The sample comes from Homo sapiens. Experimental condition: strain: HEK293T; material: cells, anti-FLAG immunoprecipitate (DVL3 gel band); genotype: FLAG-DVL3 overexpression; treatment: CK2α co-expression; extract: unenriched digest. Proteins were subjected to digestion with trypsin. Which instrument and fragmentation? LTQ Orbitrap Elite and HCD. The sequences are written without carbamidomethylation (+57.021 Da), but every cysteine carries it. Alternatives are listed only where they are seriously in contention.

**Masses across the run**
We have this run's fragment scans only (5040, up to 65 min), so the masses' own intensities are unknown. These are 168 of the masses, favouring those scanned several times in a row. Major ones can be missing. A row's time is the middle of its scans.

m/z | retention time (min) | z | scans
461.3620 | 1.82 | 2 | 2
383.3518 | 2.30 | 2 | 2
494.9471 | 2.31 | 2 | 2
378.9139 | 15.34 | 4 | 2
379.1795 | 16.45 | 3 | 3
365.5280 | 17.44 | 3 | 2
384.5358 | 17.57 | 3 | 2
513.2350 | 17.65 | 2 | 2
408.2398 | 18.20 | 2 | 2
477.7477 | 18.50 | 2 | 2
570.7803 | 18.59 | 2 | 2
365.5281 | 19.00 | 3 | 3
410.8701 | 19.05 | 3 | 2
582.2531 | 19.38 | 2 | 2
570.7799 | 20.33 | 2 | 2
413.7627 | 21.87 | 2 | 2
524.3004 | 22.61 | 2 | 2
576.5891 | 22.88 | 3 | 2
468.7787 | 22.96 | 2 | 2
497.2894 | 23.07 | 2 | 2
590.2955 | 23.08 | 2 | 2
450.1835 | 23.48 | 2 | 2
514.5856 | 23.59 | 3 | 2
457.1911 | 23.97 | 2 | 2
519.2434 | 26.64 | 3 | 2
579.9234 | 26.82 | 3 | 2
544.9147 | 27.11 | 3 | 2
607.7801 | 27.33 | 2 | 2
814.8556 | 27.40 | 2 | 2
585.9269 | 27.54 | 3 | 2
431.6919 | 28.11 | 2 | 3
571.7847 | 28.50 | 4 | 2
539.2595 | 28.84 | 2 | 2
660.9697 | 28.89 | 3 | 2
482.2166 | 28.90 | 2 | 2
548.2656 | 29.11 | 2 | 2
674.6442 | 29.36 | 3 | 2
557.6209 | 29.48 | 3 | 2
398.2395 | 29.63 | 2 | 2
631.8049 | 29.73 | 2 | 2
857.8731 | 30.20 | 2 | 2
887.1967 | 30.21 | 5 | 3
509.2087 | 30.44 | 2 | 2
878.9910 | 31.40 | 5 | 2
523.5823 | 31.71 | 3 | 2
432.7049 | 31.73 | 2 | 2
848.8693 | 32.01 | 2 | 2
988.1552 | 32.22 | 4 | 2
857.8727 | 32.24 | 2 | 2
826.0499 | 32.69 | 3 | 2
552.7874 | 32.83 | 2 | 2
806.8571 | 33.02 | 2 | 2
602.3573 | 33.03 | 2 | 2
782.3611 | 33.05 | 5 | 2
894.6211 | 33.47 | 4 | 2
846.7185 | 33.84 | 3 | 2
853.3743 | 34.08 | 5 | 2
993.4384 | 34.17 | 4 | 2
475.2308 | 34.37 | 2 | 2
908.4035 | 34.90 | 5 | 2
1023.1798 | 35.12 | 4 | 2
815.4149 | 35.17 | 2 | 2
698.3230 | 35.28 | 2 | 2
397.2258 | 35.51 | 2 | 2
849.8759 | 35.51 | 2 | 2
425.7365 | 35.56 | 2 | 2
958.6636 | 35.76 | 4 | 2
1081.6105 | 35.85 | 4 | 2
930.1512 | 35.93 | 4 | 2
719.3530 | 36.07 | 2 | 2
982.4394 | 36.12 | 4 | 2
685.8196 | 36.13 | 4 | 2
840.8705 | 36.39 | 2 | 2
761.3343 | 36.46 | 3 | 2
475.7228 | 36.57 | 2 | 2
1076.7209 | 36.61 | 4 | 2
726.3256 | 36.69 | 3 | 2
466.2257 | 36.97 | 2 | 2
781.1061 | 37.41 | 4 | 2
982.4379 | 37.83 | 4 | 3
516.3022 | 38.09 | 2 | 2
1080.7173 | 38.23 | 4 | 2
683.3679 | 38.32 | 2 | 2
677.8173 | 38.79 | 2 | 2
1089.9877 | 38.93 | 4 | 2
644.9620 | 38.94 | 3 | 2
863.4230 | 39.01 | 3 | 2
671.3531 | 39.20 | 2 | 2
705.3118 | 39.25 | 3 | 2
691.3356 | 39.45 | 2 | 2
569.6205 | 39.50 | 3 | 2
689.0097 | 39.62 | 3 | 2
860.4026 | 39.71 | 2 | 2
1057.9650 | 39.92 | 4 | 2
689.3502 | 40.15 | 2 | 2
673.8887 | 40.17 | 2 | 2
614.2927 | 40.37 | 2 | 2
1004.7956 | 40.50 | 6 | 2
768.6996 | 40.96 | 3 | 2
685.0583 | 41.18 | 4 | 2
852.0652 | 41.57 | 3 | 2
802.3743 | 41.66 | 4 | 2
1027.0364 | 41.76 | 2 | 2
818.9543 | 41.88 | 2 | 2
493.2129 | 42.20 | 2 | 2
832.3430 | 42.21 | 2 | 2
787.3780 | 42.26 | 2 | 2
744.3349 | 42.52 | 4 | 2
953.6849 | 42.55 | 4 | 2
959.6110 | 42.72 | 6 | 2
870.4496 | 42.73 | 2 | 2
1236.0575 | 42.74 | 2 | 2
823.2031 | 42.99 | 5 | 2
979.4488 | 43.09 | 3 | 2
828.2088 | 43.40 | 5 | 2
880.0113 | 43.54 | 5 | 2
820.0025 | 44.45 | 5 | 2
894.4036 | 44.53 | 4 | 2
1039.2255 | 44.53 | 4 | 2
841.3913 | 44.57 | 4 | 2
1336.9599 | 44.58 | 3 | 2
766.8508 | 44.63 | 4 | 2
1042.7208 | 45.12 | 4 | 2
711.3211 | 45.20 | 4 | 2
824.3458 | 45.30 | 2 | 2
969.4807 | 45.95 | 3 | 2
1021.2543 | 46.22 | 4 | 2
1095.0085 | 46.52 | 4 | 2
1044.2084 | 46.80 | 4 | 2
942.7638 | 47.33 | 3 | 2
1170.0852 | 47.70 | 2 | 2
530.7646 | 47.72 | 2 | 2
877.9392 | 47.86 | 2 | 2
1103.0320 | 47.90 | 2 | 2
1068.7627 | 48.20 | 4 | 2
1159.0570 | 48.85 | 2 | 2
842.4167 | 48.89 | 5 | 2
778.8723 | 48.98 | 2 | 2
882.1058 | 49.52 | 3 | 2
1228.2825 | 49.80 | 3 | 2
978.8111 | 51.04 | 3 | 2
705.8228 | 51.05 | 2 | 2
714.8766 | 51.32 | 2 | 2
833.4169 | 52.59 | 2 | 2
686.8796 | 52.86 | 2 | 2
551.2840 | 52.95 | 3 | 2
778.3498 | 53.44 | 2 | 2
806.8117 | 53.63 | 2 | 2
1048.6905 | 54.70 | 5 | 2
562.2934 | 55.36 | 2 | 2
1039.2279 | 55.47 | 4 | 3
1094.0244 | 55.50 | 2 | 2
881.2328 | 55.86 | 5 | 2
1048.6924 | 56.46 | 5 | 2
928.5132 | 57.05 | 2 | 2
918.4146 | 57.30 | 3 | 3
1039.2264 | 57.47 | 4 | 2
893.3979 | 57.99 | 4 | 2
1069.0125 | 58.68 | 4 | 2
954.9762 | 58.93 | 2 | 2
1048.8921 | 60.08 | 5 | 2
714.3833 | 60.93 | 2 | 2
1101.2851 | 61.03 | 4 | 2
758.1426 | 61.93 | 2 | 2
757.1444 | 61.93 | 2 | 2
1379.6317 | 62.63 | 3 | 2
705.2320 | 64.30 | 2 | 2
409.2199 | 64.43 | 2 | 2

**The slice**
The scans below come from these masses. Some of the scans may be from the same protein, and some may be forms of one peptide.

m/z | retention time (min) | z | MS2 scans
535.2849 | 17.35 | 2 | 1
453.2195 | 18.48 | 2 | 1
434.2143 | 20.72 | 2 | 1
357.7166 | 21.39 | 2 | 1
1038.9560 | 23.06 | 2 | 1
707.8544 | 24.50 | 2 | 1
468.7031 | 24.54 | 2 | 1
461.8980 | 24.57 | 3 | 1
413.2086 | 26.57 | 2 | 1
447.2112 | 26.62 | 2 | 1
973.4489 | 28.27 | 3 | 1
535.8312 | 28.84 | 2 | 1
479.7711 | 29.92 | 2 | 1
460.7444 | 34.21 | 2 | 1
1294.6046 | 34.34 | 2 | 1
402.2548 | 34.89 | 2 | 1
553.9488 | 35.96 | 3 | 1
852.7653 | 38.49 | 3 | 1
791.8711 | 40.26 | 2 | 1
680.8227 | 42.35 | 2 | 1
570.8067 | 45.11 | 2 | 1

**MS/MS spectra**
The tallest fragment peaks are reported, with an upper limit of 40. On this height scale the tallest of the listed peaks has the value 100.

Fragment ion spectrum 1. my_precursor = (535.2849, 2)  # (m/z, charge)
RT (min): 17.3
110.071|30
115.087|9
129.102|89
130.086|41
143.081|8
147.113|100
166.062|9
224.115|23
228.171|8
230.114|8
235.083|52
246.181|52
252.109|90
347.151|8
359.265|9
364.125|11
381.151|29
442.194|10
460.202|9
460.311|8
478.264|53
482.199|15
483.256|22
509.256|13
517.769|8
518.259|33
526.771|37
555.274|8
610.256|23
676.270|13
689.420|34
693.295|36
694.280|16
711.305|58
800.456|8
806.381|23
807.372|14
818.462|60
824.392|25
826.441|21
Peptide call: NHETQTLVK [99%]
Source protein: Coatomer subunit beta' (COPB2, P35606)
Fragment annotation:
ion	m/z
Imm-H	110.071
y1-18	129.102
y1-17	130.086
y1	147.113
a2	224.115
y2-18	228.171
int(TQ)	230.114
b2-17	235.083
y2	246.181
b2	252.109
b6-18^2+	347.151
y3	359.265
b3-17	364.125
b3	381.151
int(ETQT)	460.202
y4	460.311
y8^2+	478.264
b4	482.199
precursor-17^2+	526.771
b5	610.256
y6	689.420
b6-18	693.295
b6-17	694.280
b6	711.305
y7-18	800.456
b7-18	806.381
y7	818.462
b7	824.392

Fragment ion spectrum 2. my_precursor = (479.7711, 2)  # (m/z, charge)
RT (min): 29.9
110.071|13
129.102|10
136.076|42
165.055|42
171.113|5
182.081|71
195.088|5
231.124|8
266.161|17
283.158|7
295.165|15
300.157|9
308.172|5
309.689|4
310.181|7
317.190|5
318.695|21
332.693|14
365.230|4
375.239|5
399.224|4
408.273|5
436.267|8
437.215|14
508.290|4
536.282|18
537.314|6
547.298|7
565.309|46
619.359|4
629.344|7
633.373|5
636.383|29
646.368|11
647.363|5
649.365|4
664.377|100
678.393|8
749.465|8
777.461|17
Peptide call: KHGLEVIY [98%]
Source protein: Heat shock protein HSP 90-alpha (HSP90AA1, P07900) (or a close relative)
Fragment annotation:
ion	m/z
Imm-H	110.071
Imm-Y	136.076
int(GL)	171.113
y1	182.081
int(HG)	195.088
b2	266.161
b5^2+	283.158
y2	295.165
int(GLE)	300.157
int(HGL)	308.172
b6^2+	332.693
int(GLEV)	399.224
a4	408.273
b4	436.267
int(HGLE)	437.215
a5	537.314
b5-18	547.298
b5	565.309
a6	636.383
b6-18	646.368
b6	664.377
a7	749.465
b7	777.461

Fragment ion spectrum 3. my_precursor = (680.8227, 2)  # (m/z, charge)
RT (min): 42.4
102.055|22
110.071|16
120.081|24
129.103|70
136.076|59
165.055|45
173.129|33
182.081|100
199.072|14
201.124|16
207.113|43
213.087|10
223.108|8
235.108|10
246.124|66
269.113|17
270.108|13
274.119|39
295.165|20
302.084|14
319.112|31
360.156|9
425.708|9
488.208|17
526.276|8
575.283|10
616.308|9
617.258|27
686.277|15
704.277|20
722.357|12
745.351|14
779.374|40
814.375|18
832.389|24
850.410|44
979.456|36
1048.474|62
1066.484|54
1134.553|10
Peptide call: SFKPDFGAESIY [99%]
Source protein: Coatomer subunit beta' (COPB2, P35606)
Fragment annotation:
ion	m/z
Imm-E	102.055
Imm-F	120.081
Imm-Y	136.076
int(SI-28)	173.129
y1	182.081
int(SI)	201.124
a2	207.113
int(PD)	213.087
b2	235.108
y2	295.165
int(PDF)	360.156
b8^2+	425.708
b5	575.283
int(PDFGAE)	617.258
b6	722.357
b7	779.374
b8	850.410
b9	979.456
b10-18	1048.474
b10	1066.484

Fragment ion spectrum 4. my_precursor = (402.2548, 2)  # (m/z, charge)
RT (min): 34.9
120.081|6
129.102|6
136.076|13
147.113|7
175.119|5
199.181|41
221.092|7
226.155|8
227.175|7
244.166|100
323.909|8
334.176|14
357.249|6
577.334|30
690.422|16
Peptide call: LLGYIPK [99%]
Source protein: Coatomer subunit beta' (COPB2, P35606) (or a close relative)
Fragment annotation:
ion	m/z
y1-18	129.102
Imm-Y	136.076
y1	147.113
a2	199.181
int(GY)	221.092
y2-18	226.155
b2	227.175
y2	244.166
int(LGY)	334.176
y3	357.249
y5	577.334
y6	690.422

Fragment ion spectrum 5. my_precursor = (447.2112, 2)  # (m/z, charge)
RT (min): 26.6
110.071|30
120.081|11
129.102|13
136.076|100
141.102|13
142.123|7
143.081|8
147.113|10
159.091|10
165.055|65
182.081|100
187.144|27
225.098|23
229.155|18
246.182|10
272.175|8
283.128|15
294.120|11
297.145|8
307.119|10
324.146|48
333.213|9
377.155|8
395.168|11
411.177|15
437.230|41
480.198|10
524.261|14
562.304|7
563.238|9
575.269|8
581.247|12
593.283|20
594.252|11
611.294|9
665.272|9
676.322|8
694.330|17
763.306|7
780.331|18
Peptide call: IWHSSTY [99%]
Source protein: Coatomer subunit beta' (COPB2, P35606)
Fragment annotation:
ion	m/z
Imm-H	110.071
Imm-Y	136.076
Imm-W	159.091
y1	182.081
int(HS)	225.098
a2	272.175
y2	283.128
b5-18^2+	297.145
int(WH)	324.146
int(WHS)	411.177
b3	437.230
b4	524.261
b5-18	593.283
y5	594.252
b5	611.294
b6-18	694.330
y6	780.331

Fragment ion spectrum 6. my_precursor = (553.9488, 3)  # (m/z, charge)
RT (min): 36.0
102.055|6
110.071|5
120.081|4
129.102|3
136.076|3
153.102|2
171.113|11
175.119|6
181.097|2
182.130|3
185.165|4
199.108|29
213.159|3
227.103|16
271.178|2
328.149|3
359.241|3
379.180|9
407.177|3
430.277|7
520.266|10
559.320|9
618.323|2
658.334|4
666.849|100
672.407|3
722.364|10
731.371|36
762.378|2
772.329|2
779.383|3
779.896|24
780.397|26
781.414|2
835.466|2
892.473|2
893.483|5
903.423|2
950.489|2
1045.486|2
Peptide call: TPEPERDYLEAAIR [99%]
Source protein: ATP-dependent RNA helicase DHX15 (DHX15, O43143)
Fragment annotation:
ion	m/z
Imm-E	102.055
Imm-Y	136.076
a2	171.113
y1	175.119
b2-18	181.097
b2	199.108
int(PE)	227.103
y2-17	271.178
b3	328.149
y3	359.241
y4	430.277
y13^3+	520.266
y5	559.320
y10^2+	618.323
y11-17^2+	658.334
y11^2+	666.849
y6	672.407
y12-18^2+	722.364
y12^2+	731.371
y13^2+	779.896
y13^2+ isotope	780.397
y7	835.466
y8	950.489

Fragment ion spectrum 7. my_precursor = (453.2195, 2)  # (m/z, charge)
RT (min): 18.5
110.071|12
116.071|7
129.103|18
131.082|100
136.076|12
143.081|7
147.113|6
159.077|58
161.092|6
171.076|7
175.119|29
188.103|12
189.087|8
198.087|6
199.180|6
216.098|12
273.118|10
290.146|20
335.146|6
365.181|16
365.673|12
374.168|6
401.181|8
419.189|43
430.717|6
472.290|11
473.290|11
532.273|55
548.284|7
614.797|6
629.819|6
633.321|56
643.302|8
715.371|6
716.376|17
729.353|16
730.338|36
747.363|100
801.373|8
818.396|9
Peptide call: SANTLEDR [99%]
Source protein: DnaJ homolog subfamily C member 10 (DNAJC10, Q8IXB1)
Fragment annotation:
ion	m/z
a2	131.082
b2	159.077
y1	175.119
int(NT-28)	188.103
int(NT-18)	198.087
int(NT)	216.098
b3	273.118
y2	290.146
y6-18^2+	365.181
y6-17^2+	365.673
b4	374.168
y3-18	401.181
y3	419.189
y4	532.273
y5	633.321
y6-18	729.353
y6-17	730.338
y6	747.363
y7-17	801.373
y7	818.396

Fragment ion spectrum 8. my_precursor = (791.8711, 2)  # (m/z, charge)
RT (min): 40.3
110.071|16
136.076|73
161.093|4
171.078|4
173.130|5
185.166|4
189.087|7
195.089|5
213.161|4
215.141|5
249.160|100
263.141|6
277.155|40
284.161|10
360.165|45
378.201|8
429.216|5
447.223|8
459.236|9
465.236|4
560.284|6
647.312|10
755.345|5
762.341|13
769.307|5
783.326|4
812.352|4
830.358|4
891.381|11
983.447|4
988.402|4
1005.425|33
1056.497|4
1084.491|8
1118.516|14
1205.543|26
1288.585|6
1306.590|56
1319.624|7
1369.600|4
Peptide call: YITSLNEDSTVHGF [99%]
Source protein: C-1-tetrahydrofolate synthase, cytoplasmic (MTHFD1, P11586)
Fragment annotation:
ion	m/z
Imm-H	110.071
Imm-Y	136.076
int(TS-28)	161.093
int(TS-18)	171.078
int(TS)	189.087
int(HG)	195.089
int(IT)	215.141
a2	249.160
b2	277.155
y3	360.165
b3	378.201
b4-18	447.223
y4	459.236
b4	465.236
y5	560.284
y6	647.312
y7	762.341
y8	891.381
y9-17	988.402
y9	1005.425
y10	1118.516
y11	1205.543
y12-18	1288.585
y12	1306.590

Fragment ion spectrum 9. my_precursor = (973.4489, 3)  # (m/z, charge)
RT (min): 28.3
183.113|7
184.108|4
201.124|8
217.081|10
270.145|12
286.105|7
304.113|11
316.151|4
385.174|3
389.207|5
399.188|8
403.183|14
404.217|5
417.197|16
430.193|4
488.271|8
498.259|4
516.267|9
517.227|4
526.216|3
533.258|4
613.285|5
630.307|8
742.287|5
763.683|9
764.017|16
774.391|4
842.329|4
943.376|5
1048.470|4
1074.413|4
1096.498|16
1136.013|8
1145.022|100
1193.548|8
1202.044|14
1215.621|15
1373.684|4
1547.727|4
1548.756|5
Peptide call: ISSEVNPPSDETDSSSAPSKEQLEQEK [90%]
Source protein: Eukaryotic translation initiation factor 4 gamma 2 (EIF4G2, P78344)
Fragment annotation:
ion	m/z
b2-18	183.113
b2	201.124
int(SE)	217.081
b3-18	270.145
int(SSE-18)	286.105
int(SSE)	304.113
int(SEV)	316.151
b4-18	399.188
int(SSEV)	403.183
y3	404.217
b4	417.197
int(SEVN)	430.193
a5	488.271
b5-18	498.259
b5	516.267
int(PPSDE)	526.216
y4	533.258
b6-17	613.285
b6	630.307
y6	774.391
y20^2+	1096.498
y21-18^2+	1136.013
y21^2+	1145.022
b23^2+	1193.548
y22^2+	1202.044
y10	1215.621
y12	1373.684
y14	1547.727

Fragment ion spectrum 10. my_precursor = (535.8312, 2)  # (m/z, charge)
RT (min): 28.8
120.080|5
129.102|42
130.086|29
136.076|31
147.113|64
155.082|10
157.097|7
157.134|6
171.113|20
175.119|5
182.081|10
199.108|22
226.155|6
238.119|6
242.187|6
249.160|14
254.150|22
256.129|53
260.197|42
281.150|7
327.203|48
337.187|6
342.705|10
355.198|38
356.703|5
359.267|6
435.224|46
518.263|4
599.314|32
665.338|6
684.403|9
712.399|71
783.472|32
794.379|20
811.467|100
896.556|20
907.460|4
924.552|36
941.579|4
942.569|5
Peptide call: AIREEIVLK [99%]
Source protein: AP-2 complex subunit alpha-1 (AP2A1, O95782)
Fragment annotation:
ion	m/z
y1-18	129.102
y1-17	130.086
y1	147.113
a2	157.134
y2-18	242.187
y2	260.197
b6^2+	356.703
y3	359.267
b5	599.314
a6	684.403
b6	712.399
a7	783.472
b7	811.467
a8	896.556
b8	924.552

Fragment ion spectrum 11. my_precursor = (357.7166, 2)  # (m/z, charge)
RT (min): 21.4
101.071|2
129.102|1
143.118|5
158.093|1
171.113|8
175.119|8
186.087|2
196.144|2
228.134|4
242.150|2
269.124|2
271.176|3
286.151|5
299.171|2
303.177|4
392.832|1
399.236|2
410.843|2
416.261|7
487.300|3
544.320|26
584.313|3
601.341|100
Peptide call: LGALGGAR [80%]
Fragment annotation:
ion	m/z
a2	143.118
y1-17	158.093
b2	171.113
y1	175.119
int(GGA)	186.087
int(LGG)	228.134
b3	242.150
y3-17	286.151
int(GALG)	299.171
y3	303.177
y6	544.320
y7-17	584.313
y7	601.341

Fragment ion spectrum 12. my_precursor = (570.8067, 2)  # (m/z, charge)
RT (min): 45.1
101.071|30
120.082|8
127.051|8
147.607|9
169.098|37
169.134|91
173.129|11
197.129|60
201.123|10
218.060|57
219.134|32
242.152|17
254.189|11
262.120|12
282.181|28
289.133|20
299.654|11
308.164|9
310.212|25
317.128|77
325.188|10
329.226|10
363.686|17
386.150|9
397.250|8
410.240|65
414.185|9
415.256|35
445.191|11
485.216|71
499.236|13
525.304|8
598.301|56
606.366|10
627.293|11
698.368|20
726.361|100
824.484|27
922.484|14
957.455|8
Peptide call: CGVPAIQPVLS [99%]
Source protein: Chymotrypsinogen A (P00766, Bos taurus), a common contaminant
Fragment annotation:
ion	m/z
Imm-Q	101.071
int(PA)	169.098
int(VP-28)	169.134
int(VP)	197.129
y2-18	201.123
b2	218.060
y2	219.134
int(IQ)	242.152
int(PAI)	282.181
a3	289.133
int(PVL)	310.212
b3	317.128
int(QPV)	325.188
int(PAIQ)	410.240
b4	414.185
y4	415.256
b5	485.216
y5-18	525.304
b6	598.301
a7	698.368
b7	726.361
y8	824.484
b9	922.484

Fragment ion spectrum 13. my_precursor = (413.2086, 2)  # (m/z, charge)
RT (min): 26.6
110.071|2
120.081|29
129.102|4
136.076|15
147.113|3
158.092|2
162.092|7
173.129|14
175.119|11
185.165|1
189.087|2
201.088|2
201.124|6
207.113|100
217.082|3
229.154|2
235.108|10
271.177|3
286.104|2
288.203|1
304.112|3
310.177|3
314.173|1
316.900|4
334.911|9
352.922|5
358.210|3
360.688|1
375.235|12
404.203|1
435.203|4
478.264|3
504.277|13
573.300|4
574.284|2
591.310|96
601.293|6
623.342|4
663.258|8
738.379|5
Peptide call: SFSESLR [99%]
Source protein: X-ray repair cross-complementing protein 5 (XRCC5, P13010)
Fragment annotation:
ion	m/z
Imm-F	120.081
y1-17	158.092
int(SL-28)	173.129
y1	175.119
int(SE-28)	189.087
int(SL)	201.124
a2	207.113
int(SE)	217.082
b2	235.108
y2-17	271.177
int(SES-18)	286.104
y2	288.203
int(SES)	304.112
y3-17	358.210
y6-18^2+	360.688
y3	375.235
precursor-18^2+	404.203
y4	504.277
y5-18	573.300
y5-17	574.284
y5	591.310
y6	738.379

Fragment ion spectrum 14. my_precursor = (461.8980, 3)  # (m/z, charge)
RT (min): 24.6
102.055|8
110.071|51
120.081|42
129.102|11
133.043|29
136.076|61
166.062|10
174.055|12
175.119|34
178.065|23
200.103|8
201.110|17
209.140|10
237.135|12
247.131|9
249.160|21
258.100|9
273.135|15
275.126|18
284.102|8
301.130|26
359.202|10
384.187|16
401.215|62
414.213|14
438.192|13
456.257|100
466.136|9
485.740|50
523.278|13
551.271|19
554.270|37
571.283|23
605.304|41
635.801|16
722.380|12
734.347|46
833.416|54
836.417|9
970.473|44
Peptide call: LYHHVEGFPER [99%]
Source protein: Segment polarity protein dishevelled homolog DVL-2 (DVL2, O14641)
Fragment annotation:
ion	m/z
Imm-E	102.055
Imm-H	110.071
Imm-F	120.081
Imm-Y	136.076
y1	175.119
y3^2+	201.110
int(HV-28)	209.140
int(HV)	237.135
int(HH-28)	247.131
a2	249.160
int(YH-28)	273.135
int(HH)	275.126
int(YH)	301.130
y3-17	384.187
y3	401.215
b3	414.213
y8^2+	485.740
a4	523.278
b4	551.271
y9^2+	554.270
y5	605.304
y10^2+	635.801
y6	734.347
y7	833.416
y8	970.473

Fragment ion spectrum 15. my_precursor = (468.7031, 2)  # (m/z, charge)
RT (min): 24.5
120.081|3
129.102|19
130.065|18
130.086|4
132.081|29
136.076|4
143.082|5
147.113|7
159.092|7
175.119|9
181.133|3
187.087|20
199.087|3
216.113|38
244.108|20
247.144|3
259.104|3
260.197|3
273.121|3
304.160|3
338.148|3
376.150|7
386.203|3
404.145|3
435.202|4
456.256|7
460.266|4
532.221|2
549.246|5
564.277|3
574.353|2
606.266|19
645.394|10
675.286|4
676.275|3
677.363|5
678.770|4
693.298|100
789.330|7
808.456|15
Peptide call: GWSGNMER [99%]
Source protein: Endoplasmin (HSP90B1, P14625) (or a close relative)
Fragment annotation:
ion	m/z
Imm-W	159.092
y1	175.119
a2	216.113
b2	244.108
int(SGN)	259.104
y2	304.160
y6-18^2+	338.148
y3	435.202
y4-17	532.221
y4	549.246
y5	606.266
y6-18	675.286
y6-17	676.275
y6	693.298

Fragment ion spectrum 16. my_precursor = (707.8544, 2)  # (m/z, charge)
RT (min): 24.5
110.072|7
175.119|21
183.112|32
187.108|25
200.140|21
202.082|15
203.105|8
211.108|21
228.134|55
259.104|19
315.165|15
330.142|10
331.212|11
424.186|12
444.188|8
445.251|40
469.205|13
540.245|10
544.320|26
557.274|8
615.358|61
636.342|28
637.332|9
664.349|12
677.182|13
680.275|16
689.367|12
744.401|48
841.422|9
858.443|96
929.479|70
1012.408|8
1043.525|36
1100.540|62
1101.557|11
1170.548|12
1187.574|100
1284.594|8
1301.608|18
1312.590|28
Peptide call: LNSGNANEAVNGVR [99%]
Source protein: Eukaryotic translation initiation factor 4 gamma 2 (EIF4G2, P78344)
Fragment annotation:
ion	m/z
y1	175.119
a2	200.140
int(NS)	202.082
b2-17	211.108
b2	228.134
int(NSG)	259.104
b3	315.165
int(SGNA)	330.142
y3	331.212
y4	445.251
b5-17	469.205
b6-17	540.245
y5	544.320
y6	615.358
y7	744.401
y8-17	841.422
y8	858.443
y9	929.479
y10	1043.525
y11	1100.540
y12-17	1170.548
y12	1187.574
y13-17	1284.594
y13	1301.608

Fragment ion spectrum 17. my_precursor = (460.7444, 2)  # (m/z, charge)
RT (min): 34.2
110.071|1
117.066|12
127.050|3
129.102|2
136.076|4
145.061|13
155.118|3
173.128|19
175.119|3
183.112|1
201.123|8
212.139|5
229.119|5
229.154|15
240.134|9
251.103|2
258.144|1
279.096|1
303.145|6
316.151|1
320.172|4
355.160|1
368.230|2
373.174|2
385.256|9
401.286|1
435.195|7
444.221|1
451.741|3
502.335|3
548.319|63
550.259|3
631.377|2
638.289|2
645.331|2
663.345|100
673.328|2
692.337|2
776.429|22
Peptide call: GSLDYRPL [99%]
Source protein: Kinesin-like protein KIF2A (KIF2A, O00139)
Fragment annotation:
ion	m/z
a2	117.066
b2-18	127.050
Imm-Y	136.076
b2	145.061
int(SL-28)	173.128
int(SL-18)	183.112
int(SL)	201.123
int(LD)	229.119
y2	229.154
b3-18	240.134
int(DY-28)	251.103
b3	258.144
int(DY)	279.096
int(SLD)	316.151
int(YR)	320.172
b4-18	355.160
y3-17	368.230
b4	373.174
y3	385.256
precursor-18^2+	451.741
y4	548.319
y5-18	645.331
y5	663.345
b6	692.337
y6	776.429

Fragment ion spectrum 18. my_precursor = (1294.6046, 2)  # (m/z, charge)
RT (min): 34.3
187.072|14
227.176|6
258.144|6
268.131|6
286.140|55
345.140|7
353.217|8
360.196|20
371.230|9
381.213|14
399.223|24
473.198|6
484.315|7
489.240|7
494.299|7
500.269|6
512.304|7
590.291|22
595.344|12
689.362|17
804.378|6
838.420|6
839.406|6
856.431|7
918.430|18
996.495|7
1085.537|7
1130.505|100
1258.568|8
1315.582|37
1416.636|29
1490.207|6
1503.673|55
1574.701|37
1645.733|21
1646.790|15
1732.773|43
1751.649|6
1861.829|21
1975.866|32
Peptide call: EGVILTNESAASTGQPDNDVTEGQR [99%]
Source protein: RNA cytosine C(5)-methyltransferase NSUN2 (NSUN2, Q08J23)
Fragment annotation:
ion	m/z
b2	187.072
int(IL)	227.176
a3	258.144
b3-18	268.131
b3	286.140
int(TNE)	345.140
y3	360.196
a4	371.230
b4-18	381.213
b4	399.223
a5	484.315
y4	489.240
b5-18	494.299
b5	512.304
y5	590.291
b6-18	595.344
y6	689.362
y7	804.378
b8-18	838.420
b8-17	839.406
b8	856.431
y8	918.430
b10-18	996.495
b11	1085.537
y10	1130.505
y11	1258.568
y12	1315.582
y13	1416.636
y14	1503.673
y15	1574.701
y16	1645.733
y17	1732.773
y18	1861.829
y19	1975.866

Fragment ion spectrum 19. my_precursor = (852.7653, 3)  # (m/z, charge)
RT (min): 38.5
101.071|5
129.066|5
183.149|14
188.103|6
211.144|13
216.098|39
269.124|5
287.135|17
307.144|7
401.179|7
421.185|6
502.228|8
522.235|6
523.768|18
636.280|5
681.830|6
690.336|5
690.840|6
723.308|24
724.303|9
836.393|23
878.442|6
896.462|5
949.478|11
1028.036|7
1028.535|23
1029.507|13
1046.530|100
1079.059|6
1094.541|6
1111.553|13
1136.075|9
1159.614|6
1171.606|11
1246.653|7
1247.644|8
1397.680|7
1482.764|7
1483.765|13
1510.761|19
Peptide call: TNANTPDRLQQASLPLLSNTNCK [99%]
Source protein: Chymotrypsinogen A (P00766, Bos taurus), a common contaminant
Fragment annotation:
ion	m/z
Imm-Q	101.071
int(LP-28)	183.149
a2	188.103
int(LP)	211.144
b2	216.098
b3-18	269.124
b3	287.135
y2	307.144
b4	401.179
y3	421.185
b5	502.228
y4	522.235
y9^2+	523.768
y5	636.280
b13-18^2+	690.336
b13-18^2+ isotope	690.840
y6	723.308
y7	836.393
y8	949.478
y18^2+	1028.036
y9-17	1029.507
y9	1046.530
b10	1111.553
y10	1159.614
y11	1246.653
b13	1397.680
a14	1482.764
a14 isotope	1483.765
b14	1510.761

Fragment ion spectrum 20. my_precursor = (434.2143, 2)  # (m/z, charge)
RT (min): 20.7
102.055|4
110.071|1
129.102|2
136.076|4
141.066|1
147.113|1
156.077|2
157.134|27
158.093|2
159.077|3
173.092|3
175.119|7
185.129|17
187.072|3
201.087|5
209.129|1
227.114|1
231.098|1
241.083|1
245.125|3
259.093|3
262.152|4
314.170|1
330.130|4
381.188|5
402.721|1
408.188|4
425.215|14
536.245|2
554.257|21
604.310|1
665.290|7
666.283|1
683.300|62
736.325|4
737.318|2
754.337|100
Peptide call: IAEEYSR [99%]
Source protein: DNA replication licensing factor MCM3 (MCM3, P25205)
Fragment annotation:
ion	m/z
Imm-E	102.055
Imm-Y	136.076
a2	157.134
y1-17	158.093
int(AE-28)	173.092
y1	175.119
b2	185.129
int(AE)	201.087
int(EE-28)	231.098
int(EE-18)	241.083
y2-17	245.125
int(EE)	259.093
y2	262.152
b3	314.170
int(AEE)	330.130
y3-17	408.188
y3	425.215
y4-18	536.245
y4	554.257
y5-18	665.290
y5	683.300
y6-18	736.325
y6	754.337

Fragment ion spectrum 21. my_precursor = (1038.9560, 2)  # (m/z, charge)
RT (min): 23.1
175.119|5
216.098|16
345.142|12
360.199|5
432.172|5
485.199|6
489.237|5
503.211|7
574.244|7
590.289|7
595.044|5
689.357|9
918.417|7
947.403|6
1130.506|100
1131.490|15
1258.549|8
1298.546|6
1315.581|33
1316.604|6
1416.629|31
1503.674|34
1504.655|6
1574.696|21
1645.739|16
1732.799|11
Against scan 18, this peptide measures about 511.30 Da lighter. The peaks in common include that scan's y8, y10, y11, y12, y13, y14, y15 and y16. Shifted by that mass: that scan's b8 to 345.142 (b3 here), b11 to 574.244 (b6 here).
Peptide call: TNESAASTGQPDNDVTEGQR [99%]
Source protein: RNA cytosine C(5)-methyltransferase NSUN2 (NSUN2, Q08J23)
Fragment annotation:
ion	m/z
y1	175.119
b2	216.098
b3	345.142
y3	360.199
b4	432.172
b5-18	485.199
y4	489.237
b5	503.211
b6	574.244
y5	590.289
y6	689.357
y8	918.417
b10	947.403
y10	1130.506
y11	1258.549
y12-17	1298.546
y12	1315.581
y13	1416.629
y14	1503.674
y15	1574.696
y16	1645.739

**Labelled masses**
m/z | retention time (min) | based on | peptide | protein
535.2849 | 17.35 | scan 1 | NHETQTLVK | COPB2
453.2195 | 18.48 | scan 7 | SANTLEDR | DNAJC10
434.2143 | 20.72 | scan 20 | IAEEYSR | MCM3
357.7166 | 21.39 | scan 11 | LGALGGAR (uncertain) | -
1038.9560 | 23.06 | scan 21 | TNESAASTGQPDNDVTEGQR | NSUN2
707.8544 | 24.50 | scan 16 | LNSGNANEAVNGVR | EIF4G2
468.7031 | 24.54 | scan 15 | GWSGNMER | HSP90B1 (or a close relative)
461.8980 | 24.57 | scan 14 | LYHHVEGFPER | DVL2
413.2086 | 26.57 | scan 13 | SFSESLR | XRCC5
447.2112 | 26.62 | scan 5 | IWHSSTY | COPB2
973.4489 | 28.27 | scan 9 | ISSEVNPPSDETDSSSAPSKEQLEQEK | EIF4G2
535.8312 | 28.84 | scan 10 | AIREEIVLK | AP2A1
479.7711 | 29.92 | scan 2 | KHGLEVIY | HSP90AA1 (or a close relative)
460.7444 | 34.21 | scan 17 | GSLDYRPL | KIF2A
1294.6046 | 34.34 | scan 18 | EGVILTNESAASTGQPDNDVTEGQR | NSUN2
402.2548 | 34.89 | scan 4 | LLGYIPK | COPB2 (or a close relative)
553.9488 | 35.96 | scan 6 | TPEPERDYLEAAIR | DHX15
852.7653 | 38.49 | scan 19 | TNANTPDRLQQASLPLLSNTNCK | Chymotrypsinogen A (P00766) of Bos taurus, a contaminant
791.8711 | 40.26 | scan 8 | YITSLNEDSTVHGF | MTHFD1
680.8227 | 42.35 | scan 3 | SFKPDFGAESIY | COPB2
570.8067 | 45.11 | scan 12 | CGVPAIQPVLS | Chymotrypsinogen A (P00766) of Bos taurus, a contaminant

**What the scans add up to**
- Scans 1, 3, 4 and 5: 4 peptides of Coatomer subunit beta' (COPB2, P35606). These scans cover residues 43-51, 255-261, 423-434 and 563-569 of its 906 residues. 1 of the peptides could also come from a close relative.
- Scans 9 and 16: 2 peptides of Eukaryotic translation initiation factor 4 gamma 2 (EIF4G2, P78344). These scans cover residues 556-569 and 780-806 of its 907 residues.
- Scans 12 and 19: 2 peptides of Chymotrypsinogen A (P00766, Bos taurus), a common contaminant. These scans cover residues 1-11 and 147-169 of its 245 residues.
- Scans 18 and 21: 2 peptides of RNA cytosine C(5)-methyltransferase NSUN2 (NSUN2, Q08J23). These scans cover residues 713-737 of its 767 residues.